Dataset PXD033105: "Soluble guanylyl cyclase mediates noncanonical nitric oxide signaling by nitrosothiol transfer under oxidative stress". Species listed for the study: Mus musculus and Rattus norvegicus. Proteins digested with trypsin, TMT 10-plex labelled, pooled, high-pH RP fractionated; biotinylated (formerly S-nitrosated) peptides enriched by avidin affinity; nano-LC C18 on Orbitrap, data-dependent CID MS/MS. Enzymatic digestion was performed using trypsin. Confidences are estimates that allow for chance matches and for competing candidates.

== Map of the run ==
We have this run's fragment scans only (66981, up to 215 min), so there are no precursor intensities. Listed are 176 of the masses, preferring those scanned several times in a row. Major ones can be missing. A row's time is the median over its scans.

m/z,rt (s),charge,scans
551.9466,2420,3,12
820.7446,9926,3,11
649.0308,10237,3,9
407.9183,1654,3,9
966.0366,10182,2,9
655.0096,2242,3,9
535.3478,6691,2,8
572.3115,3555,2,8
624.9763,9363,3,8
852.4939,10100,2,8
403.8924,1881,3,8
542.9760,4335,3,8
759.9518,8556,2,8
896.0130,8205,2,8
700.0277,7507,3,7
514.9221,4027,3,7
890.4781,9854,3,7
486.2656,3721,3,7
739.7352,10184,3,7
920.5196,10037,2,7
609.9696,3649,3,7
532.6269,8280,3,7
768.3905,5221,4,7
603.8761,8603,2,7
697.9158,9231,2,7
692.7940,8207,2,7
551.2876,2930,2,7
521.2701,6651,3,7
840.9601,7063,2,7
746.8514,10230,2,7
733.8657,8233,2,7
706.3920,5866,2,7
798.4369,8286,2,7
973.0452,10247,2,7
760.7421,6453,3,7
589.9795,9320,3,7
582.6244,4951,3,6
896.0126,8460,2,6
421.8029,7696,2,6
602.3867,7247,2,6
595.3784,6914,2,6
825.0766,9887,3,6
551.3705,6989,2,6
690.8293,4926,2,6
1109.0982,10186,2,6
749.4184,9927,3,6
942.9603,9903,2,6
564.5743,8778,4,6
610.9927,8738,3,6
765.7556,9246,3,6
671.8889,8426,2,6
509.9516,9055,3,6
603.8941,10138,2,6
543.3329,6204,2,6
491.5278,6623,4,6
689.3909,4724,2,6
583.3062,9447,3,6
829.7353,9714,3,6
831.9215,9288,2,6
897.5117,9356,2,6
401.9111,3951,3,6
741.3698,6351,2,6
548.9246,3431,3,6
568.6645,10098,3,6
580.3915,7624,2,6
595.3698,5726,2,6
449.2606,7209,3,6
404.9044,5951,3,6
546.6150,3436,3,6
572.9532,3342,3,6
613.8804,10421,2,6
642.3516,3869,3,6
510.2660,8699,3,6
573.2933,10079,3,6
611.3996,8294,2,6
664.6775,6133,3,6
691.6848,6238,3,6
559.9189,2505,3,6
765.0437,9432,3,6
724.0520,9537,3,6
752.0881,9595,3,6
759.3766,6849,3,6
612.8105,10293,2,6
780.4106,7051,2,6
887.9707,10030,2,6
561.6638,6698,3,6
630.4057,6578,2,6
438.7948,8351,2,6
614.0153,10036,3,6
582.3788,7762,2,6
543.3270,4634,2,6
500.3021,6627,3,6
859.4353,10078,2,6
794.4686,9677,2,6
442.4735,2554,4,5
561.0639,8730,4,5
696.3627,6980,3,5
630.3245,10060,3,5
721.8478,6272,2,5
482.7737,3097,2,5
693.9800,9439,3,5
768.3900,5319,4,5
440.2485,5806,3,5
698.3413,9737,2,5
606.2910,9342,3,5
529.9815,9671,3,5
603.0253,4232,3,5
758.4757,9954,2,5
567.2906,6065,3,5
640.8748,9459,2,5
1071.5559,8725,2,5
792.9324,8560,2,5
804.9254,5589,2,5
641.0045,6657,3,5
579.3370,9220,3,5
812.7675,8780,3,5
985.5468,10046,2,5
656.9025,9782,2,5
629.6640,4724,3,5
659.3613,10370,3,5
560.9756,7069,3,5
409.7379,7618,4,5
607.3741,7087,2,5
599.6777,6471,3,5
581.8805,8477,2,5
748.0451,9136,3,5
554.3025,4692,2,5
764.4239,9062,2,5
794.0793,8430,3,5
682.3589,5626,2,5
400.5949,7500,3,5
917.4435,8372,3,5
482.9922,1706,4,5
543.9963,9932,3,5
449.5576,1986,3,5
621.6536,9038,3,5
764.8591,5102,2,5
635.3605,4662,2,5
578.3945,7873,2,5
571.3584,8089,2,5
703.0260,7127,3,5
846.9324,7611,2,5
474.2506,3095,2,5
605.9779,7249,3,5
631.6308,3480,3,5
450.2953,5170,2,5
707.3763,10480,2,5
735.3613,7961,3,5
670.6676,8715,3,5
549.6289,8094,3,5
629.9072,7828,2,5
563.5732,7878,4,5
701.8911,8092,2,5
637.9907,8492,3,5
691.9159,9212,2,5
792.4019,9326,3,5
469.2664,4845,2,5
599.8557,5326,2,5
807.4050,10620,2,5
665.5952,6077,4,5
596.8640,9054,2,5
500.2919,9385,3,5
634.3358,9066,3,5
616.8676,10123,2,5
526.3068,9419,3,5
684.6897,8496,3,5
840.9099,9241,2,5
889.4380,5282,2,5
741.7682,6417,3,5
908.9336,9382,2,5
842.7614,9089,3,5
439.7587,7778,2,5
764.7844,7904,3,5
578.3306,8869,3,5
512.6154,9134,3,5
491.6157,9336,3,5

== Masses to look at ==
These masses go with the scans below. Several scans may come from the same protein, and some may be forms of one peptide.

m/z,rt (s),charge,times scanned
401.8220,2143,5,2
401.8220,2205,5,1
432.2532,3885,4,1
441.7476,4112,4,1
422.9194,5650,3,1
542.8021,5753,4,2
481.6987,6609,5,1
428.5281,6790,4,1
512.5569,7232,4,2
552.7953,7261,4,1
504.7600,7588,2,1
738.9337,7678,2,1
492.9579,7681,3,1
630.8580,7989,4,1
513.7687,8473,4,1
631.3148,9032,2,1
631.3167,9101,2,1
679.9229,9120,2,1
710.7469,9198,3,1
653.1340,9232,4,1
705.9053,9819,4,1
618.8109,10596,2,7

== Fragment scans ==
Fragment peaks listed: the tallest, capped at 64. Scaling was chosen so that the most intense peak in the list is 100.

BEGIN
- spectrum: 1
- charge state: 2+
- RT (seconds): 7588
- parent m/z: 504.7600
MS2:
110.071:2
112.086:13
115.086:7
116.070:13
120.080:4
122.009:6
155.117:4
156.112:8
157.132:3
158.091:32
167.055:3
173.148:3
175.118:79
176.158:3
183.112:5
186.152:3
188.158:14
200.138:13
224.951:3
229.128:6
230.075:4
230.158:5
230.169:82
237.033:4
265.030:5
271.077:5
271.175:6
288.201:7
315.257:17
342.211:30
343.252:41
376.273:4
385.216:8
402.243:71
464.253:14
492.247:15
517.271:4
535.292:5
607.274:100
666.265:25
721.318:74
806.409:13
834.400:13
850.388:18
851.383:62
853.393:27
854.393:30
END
Matches:
#1 [TMT6plex]-IC[Methylthio]DGGLR: 70%
#2 something else: 30%
Annotated peaks: 607.27: b(3), 230.17: cleaved tag, 175.12: y(1), 721.32: b(5), 402.24: y(4), 343.25: b(1), 158.09: y(1)-NH3, 666.27: y(6), 315.26: a(1), 492.25: b(2), 464.25: a(2), 112.09: immonium R-NH3, 834.40: b(6), 806.41: a(6), 385.22: y(4)-NH3, 288.20: y(2), 271.18: y(2)-NH3, 265.03: internal C[Methylthio]D, 517.27: y(5), 237.03: internal C[Methylthio]D-CO, 230.08: internal DGG

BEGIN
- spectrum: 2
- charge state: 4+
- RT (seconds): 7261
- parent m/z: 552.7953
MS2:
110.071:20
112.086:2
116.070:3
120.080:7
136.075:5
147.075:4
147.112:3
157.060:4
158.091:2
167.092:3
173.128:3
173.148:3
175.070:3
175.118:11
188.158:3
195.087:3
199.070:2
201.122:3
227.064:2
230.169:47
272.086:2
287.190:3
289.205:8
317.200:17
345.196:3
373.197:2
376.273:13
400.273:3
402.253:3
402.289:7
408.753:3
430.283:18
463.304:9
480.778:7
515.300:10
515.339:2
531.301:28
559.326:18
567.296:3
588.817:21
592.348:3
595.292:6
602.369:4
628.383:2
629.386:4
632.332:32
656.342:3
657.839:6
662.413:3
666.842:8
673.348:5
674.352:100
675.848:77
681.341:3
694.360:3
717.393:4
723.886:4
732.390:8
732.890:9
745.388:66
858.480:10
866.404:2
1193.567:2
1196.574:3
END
Matches:
#1 [TMT6plex]-SLEDALSSDTSGHFK[TMT6plex]R: 99%
Protein: Annexin A6 (Anxa6, P48037, Rattus norvegicus)
Annotated peaks: 674.35: b(4), 675.85: y(10)²⁺, 745.39: b(5), 230.17: cleaved tag, 632.33: y(9)²⁺, 531.30: y(7)²⁺, 588.82: y(8)²⁺, 110.07: immonium H, 559.33: b(3), 430.28: b(2), 317.20: b(1), 175.12: y(1), 732.89: y(11)²⁺ M+1, 289.21: a(1), 666.84: y(10)-H2O²⁺, 732.39: y(11)²⁺, 402.29: a(2), 120.08: immonium F, 480.78: y(6)²⁺, 147.08: internal SS-CO, 717.39: a(5), 157.06: internal SS-H2O, 201.12: internal LS, 656.34: b(4)-H2O, 195.09: internal GH, 662.41: y(3)-NH3, 175.07: internal SS, 167.09: internal GH-CO, 408.75: y(4)²⁺, 173.13: internal LS-CO, 158.09: y(1)-NH3, 112.09: immonium R-NH3

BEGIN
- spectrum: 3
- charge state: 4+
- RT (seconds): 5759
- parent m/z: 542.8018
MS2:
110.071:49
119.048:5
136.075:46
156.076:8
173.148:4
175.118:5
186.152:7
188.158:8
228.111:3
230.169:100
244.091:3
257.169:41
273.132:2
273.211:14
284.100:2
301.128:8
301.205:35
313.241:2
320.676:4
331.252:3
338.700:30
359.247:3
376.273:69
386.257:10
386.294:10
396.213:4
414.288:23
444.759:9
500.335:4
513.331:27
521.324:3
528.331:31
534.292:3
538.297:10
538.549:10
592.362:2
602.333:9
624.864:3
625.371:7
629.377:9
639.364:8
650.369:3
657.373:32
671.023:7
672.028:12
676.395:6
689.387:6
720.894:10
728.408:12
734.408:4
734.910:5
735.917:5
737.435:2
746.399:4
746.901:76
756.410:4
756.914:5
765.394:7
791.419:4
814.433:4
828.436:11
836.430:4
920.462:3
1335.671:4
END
Matches:
#1 [TMT6plex]-AINEAYK[TMT6plex]EDYHK[TMT6plex]: 99%
Protein: Annexin A6 (Anxa6, P48037, Rattus norvegicus)
Annotated peaks: 230.17: cleaved tag, 746.90: b(9)²⁺, 376.27: y(1), 110.07: immonium H, 136.08: immonium Y, 257.17: y(2)²⁺, 301.21: b(1), 657.37: b(4), 528.33: b(3), 338.70: y(3)²⁺, 513.33: y(2), 414.29: b(2), 273.21: a(1), 728.41: b(5), 828.44: b(10)²⁺, 720.89: y(7)²⁺, 386.29: a(2), 538.55: precursor-NH3⁴⁺, 538.30: precursor-H2O⁴⁺, 602.33: internal K[TMT6plex]ED, 629.38: a(4), 301.13: internal YH, 639.36: y(6)²⁺, 765.39: internal YK[TMT6plex]ED, 676.40: y(3), 689.39: b(8)²⁺, 756.91: y(8)²⁺ M+1, 396.21: y(4)²⁺, 500.34: a(3), 756.41: y(8)²⁺, 791.42: y(4), 521.32: internal YK[TMT6plex], 624.86: b(7)²⁺, 920.46: y(5), 244.09: internal NE, 650.37: internal YK[TMT6plex]E, 359.25: y(1)-NH3, 592.36: internal AYK[TMT6plex], 273.13: internal YH-CO

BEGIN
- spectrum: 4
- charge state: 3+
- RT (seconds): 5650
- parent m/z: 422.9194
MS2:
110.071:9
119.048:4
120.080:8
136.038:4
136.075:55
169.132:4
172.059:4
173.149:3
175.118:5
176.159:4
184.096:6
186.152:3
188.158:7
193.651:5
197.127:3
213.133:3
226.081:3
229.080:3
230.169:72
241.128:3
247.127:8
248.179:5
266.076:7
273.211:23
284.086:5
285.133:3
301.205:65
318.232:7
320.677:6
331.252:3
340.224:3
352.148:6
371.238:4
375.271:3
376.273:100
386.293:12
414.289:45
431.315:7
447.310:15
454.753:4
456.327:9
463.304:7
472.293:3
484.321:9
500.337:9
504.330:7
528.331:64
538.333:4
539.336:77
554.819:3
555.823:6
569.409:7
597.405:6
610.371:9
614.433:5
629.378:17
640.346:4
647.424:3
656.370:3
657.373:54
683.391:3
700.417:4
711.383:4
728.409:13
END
Relative to scan 3, this peptide measures about 901.44 Da lighter. Shared peaks include that scan's b(1), b(2), b(3), b(4), b(5) and y(1).
Matches:
#1 [TMT6plex]-AINEAYK[TMT6plex]: 99%
Protein: Annexin A6 (Anxa6, P48037, Rattus norvegicus)
Annotated peaks: 376.27: y(1), 539.34: y(2), 230.17: cleaved tag, 301.21: b(1), 528.33: b(3), 136.08: immonium Y, 657.37: b(4), 414.29: b(2), 273.21: a(1), 629.38: a(4), 728.41: b(5), 386.29: a(2), 610.37: y(3), 500.34: a(3), 711.38: b(5)-NH3, 640.35: b(4)-NH3, 700.42: a(5)

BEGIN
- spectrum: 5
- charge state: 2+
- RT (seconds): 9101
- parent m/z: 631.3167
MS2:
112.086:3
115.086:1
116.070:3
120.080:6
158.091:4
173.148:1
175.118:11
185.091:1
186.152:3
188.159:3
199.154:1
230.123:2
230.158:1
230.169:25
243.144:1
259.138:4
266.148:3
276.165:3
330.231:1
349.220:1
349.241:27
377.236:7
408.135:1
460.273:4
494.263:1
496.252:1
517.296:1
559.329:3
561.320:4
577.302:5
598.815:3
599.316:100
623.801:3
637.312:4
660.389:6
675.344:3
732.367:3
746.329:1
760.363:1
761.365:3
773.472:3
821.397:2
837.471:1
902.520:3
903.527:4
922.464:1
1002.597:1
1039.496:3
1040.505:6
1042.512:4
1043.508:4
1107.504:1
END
Matches:
#1 [TMT6plex]-FM[Oxidation]TVLC[Methylthio]TR: 99%
Protein: Annexin A6 (Anxa6, P48037, Rattus norvegicus)
Annotated peaks: 599.32: precursor-CH4SO²⁺, 349.24: a(1), 230.17: cleaved tag, 175.12: y(1), 377.24: b(1), 120.08: immonium F, 660.39: b(4)-CH4SO, 460.27: b(2)-CH4SO, 158.09: y(1)-NH3, 637.31: y(5), 561.32: b(3)-CH4SO, 259.14: y(2)-NH3, 773.47: b(5)-CH4SO, 276.17: y(2), 112.09: immonium R-NH3, 821.40: y(7)-CH4SO, 408.14: y(3)-NH3, 837.47: b(5), 922.46: b(6)-CH4SO

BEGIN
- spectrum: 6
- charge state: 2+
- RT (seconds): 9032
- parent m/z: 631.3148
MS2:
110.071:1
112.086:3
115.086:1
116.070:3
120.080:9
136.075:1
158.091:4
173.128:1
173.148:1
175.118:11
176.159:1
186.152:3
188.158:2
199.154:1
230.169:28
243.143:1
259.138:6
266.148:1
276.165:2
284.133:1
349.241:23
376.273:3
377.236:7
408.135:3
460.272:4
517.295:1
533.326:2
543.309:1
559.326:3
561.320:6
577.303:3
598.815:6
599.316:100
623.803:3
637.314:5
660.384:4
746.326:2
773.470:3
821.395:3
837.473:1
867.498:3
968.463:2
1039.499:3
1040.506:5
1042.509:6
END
The same precursor as scan 5. Shared peaks include that scan's b(1), b(5), y(1), y(2) and y(5).
Matches:
#1 [TMT6plex]-FM[Oxidation]TVLC[Methylthio]TR: 99%
Protein: Annexin A6 (Anxa6, P48037, Rattus norvegicus)
Annotated peaks: 599.32: precursor-CH4SO²⁺, 230.17: cleaved tag, 349.24: a(1), 175.12: y(1), 120.08: immonium F, 377.24: b(1), 259.14: y(2)-NH3, 561.32: b(3)-CH4SO, 637.31: y(5), 660.38: b(4)-CH4SO, 158.09: y(1)-NH3, 460.27: b(2)-CH4SO, 821.40: y(7)-CH4SO, 773.47: b(5)-CH4SO, 408.14: y(3)-NH3, 112.09: immonium R-NH3, 276.17: y(2), 968.46: b(6)-H2O, 837.47: b(5)

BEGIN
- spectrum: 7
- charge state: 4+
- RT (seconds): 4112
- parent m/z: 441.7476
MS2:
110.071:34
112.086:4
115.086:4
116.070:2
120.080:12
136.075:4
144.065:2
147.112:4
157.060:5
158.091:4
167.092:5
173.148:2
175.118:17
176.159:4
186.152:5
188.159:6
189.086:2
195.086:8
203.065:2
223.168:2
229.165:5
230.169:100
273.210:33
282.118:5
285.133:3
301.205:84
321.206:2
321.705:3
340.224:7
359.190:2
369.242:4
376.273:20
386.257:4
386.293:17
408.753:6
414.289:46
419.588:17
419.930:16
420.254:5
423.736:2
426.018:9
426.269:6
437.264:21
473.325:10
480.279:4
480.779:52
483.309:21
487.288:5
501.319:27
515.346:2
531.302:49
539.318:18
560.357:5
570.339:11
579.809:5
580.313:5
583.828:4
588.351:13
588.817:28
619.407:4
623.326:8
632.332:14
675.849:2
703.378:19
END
Against scan 2, the neutral mass is about 444.19 Da lighter. Shared peaks include scan 2's y(1), y(4)²⁺, y(6)²⁺, y(7)²⁺, y(8)²⁺, y(9)²⁺ and y(10)²⁺. Shifted by that mass: that scan's b(5) to 301.21 (b(1) here).
Matches:
#1 [TMT6plex]-ALSSDTSGHFK[TMT6plex]R: 99%
Protein: Annexin A6 (Anxa6, P48037, Rattus norvegicus)
Annotated peaks: 230.17: cleaved tag, 301.21: b(1), 480.78: y(6)²⁺, 531.30: y(7)²⁺, 414.29: b(2), 110.07: immonium H, 273.21: a(1), 588.82: y(8)²⁺, 501.32: b(3), 483.31: b(3)-H2O, 437.26: y(5)²⁺, 703.38: b(5), 175.12: y(1), 386.29: a(2), 632.33: y(9)²⁺, 588.35: b(4), 120.08: immonium F, 570.34: b(4)-H2O, 473.33: a(3), 195.09: internal GH, 623.33: y(9)-H2O²⁺, 340.22: y(3)²⁺, 408.75: y(4)²⁺, 167.09: internal GH-CO, 282.12: internal SGH, 560.36: a(4), 580.31: y(8)-H2O²⁺ M+1, 579.81: y(8)-H2O²⁺, 158.09: y(1)-NH3, 112.09: immonium R-NH3, 285.13: internal HF, 515.35: y(2)-NH3, 189.09: internal TS, 675.85: y(10)²⁺, 203.07: internal SD

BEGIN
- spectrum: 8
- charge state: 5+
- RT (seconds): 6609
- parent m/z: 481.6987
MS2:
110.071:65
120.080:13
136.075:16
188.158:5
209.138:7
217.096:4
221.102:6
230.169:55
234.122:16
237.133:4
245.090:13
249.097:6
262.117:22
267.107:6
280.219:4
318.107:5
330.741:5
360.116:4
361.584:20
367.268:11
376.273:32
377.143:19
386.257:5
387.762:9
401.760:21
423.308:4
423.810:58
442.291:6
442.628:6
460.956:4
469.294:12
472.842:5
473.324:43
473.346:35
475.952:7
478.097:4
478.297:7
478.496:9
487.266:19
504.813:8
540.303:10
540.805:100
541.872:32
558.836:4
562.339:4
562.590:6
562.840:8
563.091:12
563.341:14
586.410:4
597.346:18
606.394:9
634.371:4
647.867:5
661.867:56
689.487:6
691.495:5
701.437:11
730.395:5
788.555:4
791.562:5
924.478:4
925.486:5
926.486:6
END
Matches:
#1 [TMT6plex]-K[TMT6plex]TNYDIEHVIK[TMT6plex]K[TMT6plex]: 99%
Protein: Annexin A6 (Anxa6, P48037, Rattus norvegicus)
Annotated peaks: 540.81: b(5)²⁺, 110.07: immonium H, 423.81: y(3)²⁺, 661.87: b(7)²⁺, 230.17: cleaved tag, 473.35: y(4)²⁺, 541.87: y(5)²⁺, 376.27: y(1), 401.76: b(3)²⁺, 361.58: y(5)³⁺, 487.27: b(8)³⁺, 597.35: b(6)²⁺, 136.08: immonium Y, 367.27: y(2)²⁺, 606.39: y(6)²⁺, 478.50: precursor-NH3⁵⁺ M+1, 209.14: internal HV-CO, 478.30: precursor-NH3⁵⁺, 442.63: y(7)³⁺ M+1, 442.29: y(7)³⁺, 267.11: internal EH, 249.10: internal EH-H2O, 730.40: b(8)²⁺, 237.13: internal HV, 478.10: precursor-H2O⁵⁺

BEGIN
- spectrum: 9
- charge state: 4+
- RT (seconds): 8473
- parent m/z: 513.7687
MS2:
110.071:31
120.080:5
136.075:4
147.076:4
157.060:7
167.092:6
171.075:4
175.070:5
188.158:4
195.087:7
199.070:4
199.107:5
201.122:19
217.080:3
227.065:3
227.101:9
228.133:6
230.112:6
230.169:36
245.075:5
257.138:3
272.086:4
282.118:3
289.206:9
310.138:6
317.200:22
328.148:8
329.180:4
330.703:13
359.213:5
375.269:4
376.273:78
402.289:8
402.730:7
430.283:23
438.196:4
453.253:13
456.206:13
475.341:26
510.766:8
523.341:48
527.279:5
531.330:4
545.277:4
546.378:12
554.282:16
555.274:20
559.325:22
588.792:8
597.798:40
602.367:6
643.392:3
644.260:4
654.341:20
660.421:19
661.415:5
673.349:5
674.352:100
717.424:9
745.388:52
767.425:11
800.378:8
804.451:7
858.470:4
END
Against scan 2, this peptide measures about 156.11 Da lighter. Recurring here: scan 2's b(1), b(2), b(3), b(4) and b(5). Shifted by that mass, divided by the ion's charge: that scan's y(4)²⁺ to 330.70 (y(3)²⁺ here), y(6)²⁺ to 402.73 (y(5)²⁺ here), y(7)²⁺ to 453.25 (y(6)²⁺ here), y(8)²⁺ to 510.77 (y(7)²⁺ here), y(9)²⁺ to 554.28 (y(8)²⁺ here).
Matches:
#1 [TMT6plex]-SLEDALSSDTSGHFK[TMT6plex]: 99%
Protein: Annexin A6 (Anxa6, P48037, Rattus norvegicus)
Annotated peaks: 674.35: b(4), 376.27: y(1), 745.39: b(5), 523.34: y(2), 597.80: y(9)²⁺, 230.17: cleaved tag, 110.07: immonium H, 430.28: b(2), 317.20: b(1), 559.33: b(3), 654.34: y(10)²⁺, 201.12: internal LS, 554.28: y(8)²⁺, 330.70: y(3)²⁺, 453.25: y(6)²⁺, 717.42: y(4), 289.21: a(1), 402.29: a(2), 510.77: y(7)²⁺, 588.79: y(9)-H2O²⁺, 157.06: internal SS-H2O, 402.73: y(5)²⁺, 804.45: y(5), 195.09: internal GH, 167.09: internal GH-CO, 245.08: internal ED, 120.08: immonium F, 359.21: y(4)²⁺, 175.07: internal SS, 545.28: y(8)-H2O²⁺, 531.33: a(3), 858.47: b(6), 147.08: internal SS-CO, 199.07: internal DT-H2O, 227.07: internal ED-H2O, 282.12: internal SGH, 217.08: internal DT

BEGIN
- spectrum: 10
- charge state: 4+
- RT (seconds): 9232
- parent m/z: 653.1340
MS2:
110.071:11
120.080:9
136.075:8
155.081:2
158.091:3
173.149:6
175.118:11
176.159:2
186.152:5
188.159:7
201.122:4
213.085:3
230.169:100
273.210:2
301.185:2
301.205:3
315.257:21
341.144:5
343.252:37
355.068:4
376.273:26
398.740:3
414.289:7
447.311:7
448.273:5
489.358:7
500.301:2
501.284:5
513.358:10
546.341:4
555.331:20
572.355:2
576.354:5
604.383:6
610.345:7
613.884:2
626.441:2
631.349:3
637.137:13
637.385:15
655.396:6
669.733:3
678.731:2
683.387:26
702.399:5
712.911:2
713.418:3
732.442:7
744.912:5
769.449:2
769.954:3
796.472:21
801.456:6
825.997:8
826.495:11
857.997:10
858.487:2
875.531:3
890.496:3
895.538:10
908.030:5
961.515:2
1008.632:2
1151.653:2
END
Matches:
#1 [TMT6plex]-IPDQLVILDM[Oxidation]K[TMT6plex]HGVEAK[TMT6plex]: 99%
Protein: Transmembrane emp24 domain-containing protein 10 (Tmed10, Q63584, Rattus norvegicus)
Annotated peaks: 230.17: cleaved tag, 343.25: b(1), 683.39: b(4), 376.27: y(1), 315.26: a(1), 796.47: b(5), 555.33: b(3), 637.39: precursor-CH4SO⁴⁺ M+1, 637.14: precursor-CH4SO⁴⁺, 110.07: immonium H, 826.50: y(11)-CH4SO²⁺ M+1, 858.00: y(11)²⁺, 895.54: b(6), 826.00: y(11)-CH4SO²⁺, 732.44: y(5), 447.31: y(2), 801.46: y(10)²⁺, 655.40: a(4), 341.14: internal PDQ, 576.35: y(3), 744.91: y(9)²⁺, 213.09: internal PD, 713.42: y(9)-CH4SO²⁺ M+1, 712.91: y(9)-CH4SO²⁺, 1008.63: b(7), 613.88: y(7)²⁺, 678.73: b(14)³⁺

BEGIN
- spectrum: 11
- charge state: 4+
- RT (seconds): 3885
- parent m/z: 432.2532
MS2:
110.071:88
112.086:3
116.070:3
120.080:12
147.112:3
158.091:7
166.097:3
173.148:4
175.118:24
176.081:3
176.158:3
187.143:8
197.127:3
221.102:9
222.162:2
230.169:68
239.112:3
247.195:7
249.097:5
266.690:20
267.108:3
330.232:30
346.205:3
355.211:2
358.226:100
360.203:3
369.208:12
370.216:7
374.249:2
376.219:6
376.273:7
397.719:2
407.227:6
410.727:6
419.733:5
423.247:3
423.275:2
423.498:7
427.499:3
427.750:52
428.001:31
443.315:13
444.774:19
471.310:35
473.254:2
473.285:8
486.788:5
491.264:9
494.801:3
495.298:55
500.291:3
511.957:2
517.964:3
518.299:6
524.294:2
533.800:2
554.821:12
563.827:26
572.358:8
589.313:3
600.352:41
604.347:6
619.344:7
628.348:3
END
Matches:
#1 [TMT6plex]-QIEHTLNEK[TMT6plex]R: 99%
Protein: cAMP-dependent protein kinase catalytic subunit alpha (Prkaca, P27791, Rattus norvegicus) (or a close relative)
Annotated peaks: 358.23: b(1), 110.07: immonium H, 230.17: cleaved tag, 495.30: y(6)²⁺, 427.75: precursor-H2O⁴⁺, 600.35: b(3), 471.31: b(2), 428.00: precursor-NH3⁴⁺, 330.23: a(1), 563.83: y(7)²⁺, 175.12: y(1), 266.69: y(2)²⁺, 444.77: y(5)²⁺, 443.32: a(2), 369.21: b(4)²⁺, 554.82: y(7)-H2O²⁺, 221.10: internal HT-H2O, 572.36: a(3), 619.34: y(8)-H2O²⁺, 158.09: y(1)-NH3, 376.22: y(7)³⁺, 410.73: b(5)-H2O²⁺, 486.79: y(6)-NH3²⁺, 419.73: b(5)²⁺, 249.10: internal EH-H2O, 628.35: y(8)²⁺, 267.11: internal EH, 360.20: b(4)-H2O²⁺, 239.11: internal HT, 112.09: immonium R-NH3, 517.96: b(9)³⁺, 524.29: b(7)-H2O²⁺

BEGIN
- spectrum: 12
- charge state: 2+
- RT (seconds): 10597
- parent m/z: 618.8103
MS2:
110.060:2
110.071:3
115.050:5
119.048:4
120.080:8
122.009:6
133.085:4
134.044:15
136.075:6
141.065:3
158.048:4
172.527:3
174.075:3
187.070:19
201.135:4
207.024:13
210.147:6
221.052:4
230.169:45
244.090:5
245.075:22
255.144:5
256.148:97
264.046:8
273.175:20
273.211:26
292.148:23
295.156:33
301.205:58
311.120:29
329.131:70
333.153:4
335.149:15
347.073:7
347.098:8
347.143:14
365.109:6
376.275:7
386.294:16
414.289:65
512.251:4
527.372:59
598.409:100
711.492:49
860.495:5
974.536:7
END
Matches:
#1 [TMT6plex]-ALLALC[Methylthio]GGED: 99%
Protein: Annexin A6 (Anxa6, P48037, Rattus norvegicus)
Annotated peaks: 598.41: b(4), 414.29: b(2), 527.37: b(3), 301.21: b(1), 711.49: b(5), 230.17: cleaved tag, 273.21: a(1), 245.08: y(2)-H2O, 187.07: internal GE, 386.29: a(2), 134.04: y(1), 207.02: internal C[Methylthio]G, 264.05: internal C[Methylthio]GG, 974.54: b(8), 860.50: b(6), 115.05: internal GG, 244.09: internal GGE

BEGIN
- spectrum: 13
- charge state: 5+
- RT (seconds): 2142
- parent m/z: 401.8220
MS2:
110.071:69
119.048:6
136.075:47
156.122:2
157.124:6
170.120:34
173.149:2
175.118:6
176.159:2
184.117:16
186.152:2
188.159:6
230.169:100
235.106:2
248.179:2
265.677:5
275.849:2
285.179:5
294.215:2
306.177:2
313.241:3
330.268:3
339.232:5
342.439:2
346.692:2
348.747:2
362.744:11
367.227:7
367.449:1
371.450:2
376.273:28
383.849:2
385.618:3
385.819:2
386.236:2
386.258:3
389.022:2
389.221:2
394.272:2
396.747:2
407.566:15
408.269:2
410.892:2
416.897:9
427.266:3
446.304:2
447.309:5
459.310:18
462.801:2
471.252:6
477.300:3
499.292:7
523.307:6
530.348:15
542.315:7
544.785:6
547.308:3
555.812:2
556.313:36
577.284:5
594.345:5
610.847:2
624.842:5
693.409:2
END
Matches:
#1 [TMT6plex]-HK[TMT6plex]ESGNHYAM[Oxidation]K[TMT6plex]: 99%
Protein: cAMP-dependent protein kinase catalytic subunit alpha (Prkaca, P27791, Rattus norvegicus)
Annotated peaks: 230.17: cleaved tag, 110.07: immonium H, 136.08: immonium Y, 556.31: b(6)²⁺, 376.27: y(1), 459.31: y(2)-CH4SO, 184.12: b(1)²⁺, 530.35: y(3)-CH4SO, 362.74: b(2)²⁺, 416.90: b(7)³⁺, 367.23: b(1), 499.29: b(5)²⁺, 523.31: y(2), 471.25: b(8)³⁺, 624.84: b(7)²⁺, 594.35: y(3), 339.23: a(1), 285.18: b(3)³⁺, 427.27: b(3)²⁺, 547.31: b(6)-H2O²⁺, 389.02: precursor-CH4SO⁵⁺, 693.41: y(4)-CH4SO, 389.22: precursor-CH4SO⁵⁺ M+1, 235.11: internal YA

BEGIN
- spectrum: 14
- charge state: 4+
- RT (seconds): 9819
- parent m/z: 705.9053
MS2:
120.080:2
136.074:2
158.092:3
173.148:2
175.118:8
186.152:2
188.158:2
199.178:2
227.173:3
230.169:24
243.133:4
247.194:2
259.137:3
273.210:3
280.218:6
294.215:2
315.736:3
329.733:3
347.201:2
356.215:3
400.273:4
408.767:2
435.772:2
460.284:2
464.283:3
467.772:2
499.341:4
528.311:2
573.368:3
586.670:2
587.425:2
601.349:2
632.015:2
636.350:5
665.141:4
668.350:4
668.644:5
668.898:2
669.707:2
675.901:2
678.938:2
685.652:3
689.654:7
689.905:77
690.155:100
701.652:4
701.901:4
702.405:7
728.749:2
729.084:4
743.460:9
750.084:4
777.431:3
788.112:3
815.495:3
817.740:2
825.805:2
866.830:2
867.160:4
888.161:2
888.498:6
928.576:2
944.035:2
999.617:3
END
Matches:
#1 [TMT6plex]-K[TMT6plex]AM[Oxidation]EGAGTDEK[TMT6plex]ALIEILATR: 99%
Protein: Annexin A6 (Anxa6, P48037, Rattus norvegicus)
Annotated peaks: 690.16: precursor-CH4SO⁴⁺ M+1, 689.91: precursor-CH4SO⁴⁺, 230.17: cleaved tag, 743.46: y(11)²⁺, 175.12: y(1), 702.41: y(6), 701.65: precursor-NH3⁴⁺, 668.35: b(9)²⁺, 750.08: b(15)³⁺, 701.90: precursor-NH3⁴⁺ M+1, 158.09: y(1)-NH3, 815.50: y(7), 573.37: y(5), 329.73: b(2)²⁺, 259.14: y(2)-NH3, 999.62: y(9), 467.77: b(4)²⁺, 678.94: y(10)²⁺, 347.20: y(3), 460.28: y(4), 587.43: b(1), 944.04: y(16)²⁺, 294.22: b(1)²⁺, 928.58: y(8)

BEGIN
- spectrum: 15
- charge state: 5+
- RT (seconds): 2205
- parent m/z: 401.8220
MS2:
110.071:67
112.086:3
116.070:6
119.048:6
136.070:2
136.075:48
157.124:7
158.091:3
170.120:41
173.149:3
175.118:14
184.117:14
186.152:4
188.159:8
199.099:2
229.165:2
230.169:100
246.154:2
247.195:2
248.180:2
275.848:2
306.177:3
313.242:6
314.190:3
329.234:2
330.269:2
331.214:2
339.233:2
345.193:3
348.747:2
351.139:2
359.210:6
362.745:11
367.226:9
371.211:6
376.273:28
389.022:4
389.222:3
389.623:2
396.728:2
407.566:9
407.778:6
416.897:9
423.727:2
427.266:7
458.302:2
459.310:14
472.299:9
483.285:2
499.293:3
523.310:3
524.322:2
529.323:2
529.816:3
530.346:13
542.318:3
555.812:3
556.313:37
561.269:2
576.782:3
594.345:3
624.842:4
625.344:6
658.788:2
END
The same precursor as scan 13. Recurring here: that scan's b(3)²⁺, b(5)²⁺, b(6)²⁺, b(7)²⁺, b(7)³⁺, y(1), y(2) and y(3).
Matches:
#1 [TMT6plex]-HK[TMT6plex]ESGNHYAM[Oxidation]K[TMT6plex]: 99%
Protein: cAMP-dependent protein kinase catalytic subunit alpha (Prkaca, P27791, Rattus norvegicus)
Annotated peaks: 230.17: cleaved tag, 110.07: immonium H, 136.08: immonium Y, 556.31: b(6)²⁺, 376.27: y(1), 459.31: y(2)-CH4SO, 184.12: b(1)²⁺, 530.35: y(3)-CH4SO, 362.75: b(2)²⁺, 367.23: b(1), 416.90: b(7)³⁺, 427.27: b(3)²⁺, 371.21: b(6)³⁺, 624.84: b(7)²⁺, 389.02: precursor-CH4SO⁵⁺, 389.22: precursor-CH4SO⁵⁺ M+1, 523.31: y(2), 576.78: y(8)²⁺, 314.19: b(4)³⁺, 499.29: b(5)²⁺, 594.35: y(3), 339.23: a(1)

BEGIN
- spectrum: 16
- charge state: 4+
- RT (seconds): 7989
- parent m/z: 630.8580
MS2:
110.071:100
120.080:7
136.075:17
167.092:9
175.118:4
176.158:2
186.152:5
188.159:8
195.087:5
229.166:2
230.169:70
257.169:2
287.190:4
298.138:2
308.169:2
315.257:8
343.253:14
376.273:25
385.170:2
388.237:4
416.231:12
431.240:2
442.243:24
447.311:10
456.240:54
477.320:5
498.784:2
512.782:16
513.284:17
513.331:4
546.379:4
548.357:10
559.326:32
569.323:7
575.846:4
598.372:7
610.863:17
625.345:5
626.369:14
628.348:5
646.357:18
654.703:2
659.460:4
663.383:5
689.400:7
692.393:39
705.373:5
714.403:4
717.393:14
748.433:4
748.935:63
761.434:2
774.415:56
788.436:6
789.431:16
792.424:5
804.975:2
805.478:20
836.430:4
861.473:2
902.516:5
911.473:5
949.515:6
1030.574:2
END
Matches:
#1 [TMT6plex]-ITDSAGHILYAK[TMT6plex]EDATK[TMT6plex]: 99%
Protein: Transmembrane emp24 domain-containing protein 10 (Tmed10, Q63584, Rattus norvegicus)
Annotated peaks: 110.07: immonium H, 230.17: cleaved tag, 748.94: y(9)²⁺, 774.42: b(6), 456.24: b(7)²⁺, 692.39: y(8)²⁺, 559.33: b(3), 376.27: y(1), 805.48: y(10)²⁺, 646.36: b(4), 513.28: b(8)²⁺ M+1, 610.86: y(7)²⁺, 136.08: immonium Y, 512.78: b(8)²⁺, 343.25: b(1), 717.39: b(5), 548.36: y(3), 167.09: internal GH-CO, 315.26: a(1), 689.40: a(5), 569.32: b(9)²⁺, 902.52: y(12)²⁺, 628.35: b(4)-H2O, 663.38: y(4), 911.47: b(7), 195.09: internal GH, 477.32: y(2), 792.42: y(5), 308.17: internal GHI, 654.70: y(14)³⁺

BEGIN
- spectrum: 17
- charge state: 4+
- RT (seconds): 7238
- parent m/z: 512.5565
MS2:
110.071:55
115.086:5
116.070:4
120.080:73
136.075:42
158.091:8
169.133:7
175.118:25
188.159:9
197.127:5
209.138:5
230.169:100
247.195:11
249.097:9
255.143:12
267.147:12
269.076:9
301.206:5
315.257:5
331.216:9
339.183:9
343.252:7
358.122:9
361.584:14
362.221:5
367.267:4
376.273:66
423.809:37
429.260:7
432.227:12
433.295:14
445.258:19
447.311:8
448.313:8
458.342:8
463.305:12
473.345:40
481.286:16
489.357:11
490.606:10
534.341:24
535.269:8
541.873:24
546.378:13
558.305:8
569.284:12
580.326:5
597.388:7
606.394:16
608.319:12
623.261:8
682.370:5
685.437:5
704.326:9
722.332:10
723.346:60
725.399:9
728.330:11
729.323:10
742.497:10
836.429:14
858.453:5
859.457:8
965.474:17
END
Against scan 8, the neutral mass is about 357.26 Da lighter. The peaks in common include that scan's y(1), y(2)²⁺, y(3)²⁺, y(4)²⁺, y(5)²⁺, y(5)³⁺ and y(6)²⁺.
Matches:
#1 [TMT6plex]-TNYDIEHVIK[TMT6plex]K[TMT6plex]: 99%
Protein: Annexin A6 (Anxa6, P48037, Rattus norvegicus)
Annotated peaks: 230.17: cleaved tag, 376.27: y(1), 723.35: b(4), 110.07: immonium H, 136.08: immonium Y, 473.35: y(4)²⁺, 423.81: y(3)²⁺, 541.87: y(5)²⁺, 445.26: b(2), 965.47: b(6), 606.39: y(6)²⁺, 361.58: y(5)³⁺, 836.43: b(5), 608.32: b(3), 331.22: b(1), 597.39: y(6)-H2O²⁺, 580.33: a(3), 367.27: y(2)²⁺

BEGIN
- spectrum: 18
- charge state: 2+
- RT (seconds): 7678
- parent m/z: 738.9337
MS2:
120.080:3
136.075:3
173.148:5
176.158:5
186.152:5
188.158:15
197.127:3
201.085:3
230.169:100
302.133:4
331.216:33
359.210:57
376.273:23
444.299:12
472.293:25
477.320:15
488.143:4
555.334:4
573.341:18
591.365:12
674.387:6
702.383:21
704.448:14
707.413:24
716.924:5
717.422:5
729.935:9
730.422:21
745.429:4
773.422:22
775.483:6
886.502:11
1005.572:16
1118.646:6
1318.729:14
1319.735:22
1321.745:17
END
Matches:
#1 [TMT6plex]-ELTEALNTK[TMT6plex]: 99%
Protein: Frataxin, mitochondrial (Fxn, D3ZYW7, Rattus norvegicus)
Annotated peaks: 230.17: cleaved tag, 359.21: b(1), 331.22: a(1), 472.29: b(2), 376.27: y(1), 773.42: b(5), 730.42: precursor-NH3²⁺, 702.38: b(4), 573.34: b(3), 1005.57: y(7), 477.32: y(2), 704.45: y(4), 591.37: y(3), 444.30: a(2), 886.50: b(6), 674.39: a(4), 775.48: y(5), 1118.65: y(8), 745.43: a(5), 302.13: internal TEA, 555.33: b(3)-H2O, 201.09: internal EA

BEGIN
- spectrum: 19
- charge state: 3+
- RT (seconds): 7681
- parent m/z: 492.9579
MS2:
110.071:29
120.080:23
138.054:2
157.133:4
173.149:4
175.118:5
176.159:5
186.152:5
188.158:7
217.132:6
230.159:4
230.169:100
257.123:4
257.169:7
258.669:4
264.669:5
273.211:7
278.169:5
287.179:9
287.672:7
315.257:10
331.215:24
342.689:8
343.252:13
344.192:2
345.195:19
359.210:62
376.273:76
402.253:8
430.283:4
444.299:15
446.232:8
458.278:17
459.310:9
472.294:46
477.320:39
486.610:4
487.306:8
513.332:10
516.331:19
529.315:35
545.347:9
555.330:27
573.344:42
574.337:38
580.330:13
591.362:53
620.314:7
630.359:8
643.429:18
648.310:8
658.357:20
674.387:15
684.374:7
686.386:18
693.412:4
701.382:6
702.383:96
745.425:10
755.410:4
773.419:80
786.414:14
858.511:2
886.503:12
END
The same neutral mass as scan 18, at another charge and at about the same time. Recurring here: scan 18's b(2), b(3), b(4), b(5), b(6), y(1), y(2) and y(3).
Matches:
#1 [TMT6plex]-ELTEALNTK[TMT6plex]: 99%
Protein: Frataxin, mitochondrial (Fxn, D3ZYW7, Rattus norvegicus)
Annotated peaks: 230.17: cleaved tag, 702.38: b(4), 773.42: b(5), 376.27: y(1), 359.21: b(1), 591.36: y(3), 472.29: b(2), 573.34: b(3), 477.32: y(2), 574.34: y(3)-NH3, 555.33: b(3)-H2O, 331.22: a(1), 674.39: a(4), 444.30: a(2), 886.50: b(6), 745.43: a(5), 459.31: y(2)-H2O, 287.18: y(3)-H2O²⁺, 545.35: a(3), 684.37: b(4)-H2O, 287.67: y(3)-NH3²⁺, 230.16: y(2)-H2O²⁺, 755.41: b(5)-H2O, 858.51: a(6)
Likely interfering peptide: [TMT6plex]-DIAEQLGM[Oxidation]K[TMT6plex] (3+, m/z 493.61): 458.28: b(2), 529.32: b(3), 580.33: y(3), 658.36: b(4), 693.41: y(4), 786.41: b(5)

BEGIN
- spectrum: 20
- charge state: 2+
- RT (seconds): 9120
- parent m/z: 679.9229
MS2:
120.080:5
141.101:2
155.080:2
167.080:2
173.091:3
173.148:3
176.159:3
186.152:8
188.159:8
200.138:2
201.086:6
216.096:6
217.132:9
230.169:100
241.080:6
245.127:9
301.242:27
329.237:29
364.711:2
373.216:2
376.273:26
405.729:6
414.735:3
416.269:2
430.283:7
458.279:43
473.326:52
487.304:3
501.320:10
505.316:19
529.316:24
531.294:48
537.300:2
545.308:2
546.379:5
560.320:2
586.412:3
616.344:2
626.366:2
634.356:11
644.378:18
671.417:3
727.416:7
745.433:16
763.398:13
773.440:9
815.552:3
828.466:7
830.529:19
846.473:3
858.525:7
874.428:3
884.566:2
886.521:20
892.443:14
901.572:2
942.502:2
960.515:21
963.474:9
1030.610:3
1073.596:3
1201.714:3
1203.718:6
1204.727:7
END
Matches:
#1 [TMT6plex]-VEAPFIPK[TMT6plex]: 99%
Protein: cAMP-dependent protein kinase catalytic subunit alpha (Prkaca, P27791, Rattus norvegicus) (or a close relative)
Annotated peaks: 230.17: cleaved tag, 473.33: y(2), 458.28: b(2), 329.24: b(1), 301.24: a(1), 376.27: y(1), 529.32: b(3), 886.52: b(6), 830.53: y(5), 501.32: a(3), 245.13: internal PF, 773.44: b(5), 217.13: internal PF-CO, 430.28: a(2), 858.53: a(6), 201.09: internal EA, 120.08: immonium F, 1030.61: y(7), 586.41: y(3), 671.42: precursor-NH3²⁺, 173.09: internal EA-CO, 901.57: y(6), 626.37: b(4)

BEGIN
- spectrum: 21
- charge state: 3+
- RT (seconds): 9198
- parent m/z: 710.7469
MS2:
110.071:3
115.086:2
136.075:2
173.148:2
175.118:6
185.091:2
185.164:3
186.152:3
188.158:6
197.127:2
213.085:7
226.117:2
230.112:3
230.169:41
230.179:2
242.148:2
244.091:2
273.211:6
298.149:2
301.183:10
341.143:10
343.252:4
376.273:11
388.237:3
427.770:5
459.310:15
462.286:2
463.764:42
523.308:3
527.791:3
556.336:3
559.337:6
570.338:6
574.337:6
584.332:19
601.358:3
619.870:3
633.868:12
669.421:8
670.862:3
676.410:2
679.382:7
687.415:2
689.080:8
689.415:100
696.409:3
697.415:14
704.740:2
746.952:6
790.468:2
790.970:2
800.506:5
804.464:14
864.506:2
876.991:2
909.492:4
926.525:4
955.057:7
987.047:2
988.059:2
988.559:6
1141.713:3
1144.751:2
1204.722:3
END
Matches:
#1 [TMT6plex]-GTGRIPDQLVILDM[Oxidation]K[TMT6plex]: 99%
Protein: Transmembrane emp24 domain-containing protein 10 (Tmed10, Q63584, Rattus norvegicus)
Annotated peaks: 689.42: precursor-CH4SO³⁺, 463.76: b(7)²⁺, 230.17: cleaved tag, 584.33: b(9)²⁺, 459.31: y(2)-CH4SO, 804.46: b(13)²⁺, 697.42: b(5)-NH3, 633.87: b(10)²⁺, 376.27: y(1), 341.14: internal PDQ, 301.18: b(4)²⁺, 574.34: y(3)-CH4SO, 746.95: b(12)²⁺, 800.51: y(5)-CH4SO, 909.49: b(7)-NH3, 926.53: b(7), 601.36: b(4), 388.24: b(2), 523.31: y(2), 527.79: b(8)²⁺, 704.74: precursor-H2O³⁺, 864.51: y(5), 687.42: y(4)-CH4SO

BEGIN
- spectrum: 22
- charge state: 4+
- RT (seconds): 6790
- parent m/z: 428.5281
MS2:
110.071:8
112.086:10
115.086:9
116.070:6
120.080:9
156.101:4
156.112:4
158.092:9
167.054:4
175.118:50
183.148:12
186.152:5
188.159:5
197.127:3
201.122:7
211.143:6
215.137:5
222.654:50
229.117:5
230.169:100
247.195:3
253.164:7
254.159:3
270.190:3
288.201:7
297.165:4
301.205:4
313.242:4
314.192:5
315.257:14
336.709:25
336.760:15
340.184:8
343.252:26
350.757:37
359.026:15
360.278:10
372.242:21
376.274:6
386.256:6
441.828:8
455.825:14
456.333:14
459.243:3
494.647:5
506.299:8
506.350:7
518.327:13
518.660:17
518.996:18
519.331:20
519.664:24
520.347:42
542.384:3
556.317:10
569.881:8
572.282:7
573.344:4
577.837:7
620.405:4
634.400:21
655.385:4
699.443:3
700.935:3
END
Matches:
#1 [TMT6plex]-LK[TMT6plex]PLEVELRR: 99%
Protein: Transmembrane emp24 domain-containing protein 10 (Tmed10, Q63584, Rattus norvegicus)
Annotated peaks: 230.17: cleaved tag, 175.12: y(1), 222.65: y(3)²⁺, 520.35: b(5)²⁺, 350.76: b(2)²⁺, 343.25: b(1), 336.71: y(5)²⁺, 634.40: b(7)²⁺, 315.26: a(1), 455.83: b(4)²⁺, 183.15: internal PL-CO, 112.09: immonium R-NH3, 556.32: y(4)-NH3, 158.09: y(1)-NH3, 569.88: b(6)²⁺, 340.18: internal PLE, 506.30: y(8)²⁺, 201.12: internal EV-CO, 211.14: internal PL, 229.12: internal EV, 314.19: y(2)-NH3, 655.39: y(5)-NH3, 573.34: y(4), 270.19: internal LR

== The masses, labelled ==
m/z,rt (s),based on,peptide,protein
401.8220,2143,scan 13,[TMT6plex]-HK[TMT6plex]ESGNHYAM[Oxidation]K[TMT6plex],Prkaca
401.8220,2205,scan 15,[TMT6plex]-HK[TMT6plex]ESGNHYAM[Oxidation]K[TMT6plex],Prkaca
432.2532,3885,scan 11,[TMT6plex]-QIEHTLNEK[TMT6plex]R,Prkaca (or a close relative)
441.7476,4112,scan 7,[TMT6plex]-ALSSDTSGHFK[TMT6plex]R,Anxa6
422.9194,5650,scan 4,[TMT6plex]-AINEAYK[TMT6plex],Anxa6
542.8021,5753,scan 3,[TMT6plex]-AINEAYK[TMT6plex]EDYHK[TMT6plex],Anxa6
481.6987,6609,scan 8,[TMT6plex]-K[TMT6plex]TNYDIEHVIK[TMT6plex]K[TMT6plex],Anxa6
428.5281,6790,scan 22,[TMT6plex]-LK[TMT6plex]PLEVELRR,Tmed10
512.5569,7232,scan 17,[TMT6plex]-TNYDIEHVIK[TMT6plex]K[TMT6plex],Anxa6
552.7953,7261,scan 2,[TMT6plex]-SLEDALSSDTSGHFK[TMT6plex]R,Anxa6
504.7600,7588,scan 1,[TMT6plex]-IC[Methylthio]DGGLR (uncertain),-
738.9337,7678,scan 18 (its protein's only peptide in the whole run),[TMT6plex]-ELTEALNTK[TMT6plex],Fxn (rests on one peptide)
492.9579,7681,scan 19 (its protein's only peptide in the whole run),[TMT6plex]-ELTEALNTK[TMT6plex],Fxn (rests on one peptide)
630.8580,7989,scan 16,[TMT6plex]-ITDSAGHILYAK[TMT6plex]EDATK[TMT6plex],Tmed10
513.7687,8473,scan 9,[TMT6plex]-SLEDALSSDTSGHFK[TMT6plex],Anxa6
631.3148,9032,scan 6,[TMT6plex]-FM[Oxidation]TVLC[Methylthio]TR,Anxa6
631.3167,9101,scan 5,[TMT6plex]-FM[Oxidation]TVLC[Methylthio]TR,Anxa6
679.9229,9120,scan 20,[TMT6plex]-VEAPFIPK[TMT6plex],Prkaca (or a close relative)
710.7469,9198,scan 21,[TMT6plex]-GTGRIPDQLVILDM[Oxidation]K[TMT6plex],Tmed10
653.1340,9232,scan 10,[TMT6plex]-IPDQLVILDM[Oxidation]K[TMT6plex]HGVEAK[TMT6plex],Tmed10
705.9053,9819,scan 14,[TMT6plex]-K[TMT6plex]AM[Oxidation]EGAGTDEK[TMT6plex]ALIEILATR,Anxa6
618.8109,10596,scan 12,[TMT6plex]-ALLALC[Methylthio]GGED,Anxa6

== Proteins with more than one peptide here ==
- Scans 2, 3, 4, 5, 6, 7, 8, 9, 12, 14 and 17: 10 peptides of Annexin A6 (Anxa6, P48037, Rattus norvegicus). These scans cover residues 446-465, 472-499, 547-554, 569-580 and 664-673 of its 673 residues.
- Scans 10, 16, 21 and 22: 4 peptides of Transmembrane emp24 domain-containing protein 10 (Tmed10, Q63584, Rattus norvegicus). These scans cover residues 76-92, 113-133 and 144-153 of its 219 residues.
- Scans 11, 13, 15 and 20: 3 peptides of cAMP-dependent protein kinase catalytic subunit alpha (Prkaca, P27791, Rattus norvegicus). These scans cover residues 63-73, 85-94 and 311-318 of its 351 residues. 2 of the peptides could also come from a close relative.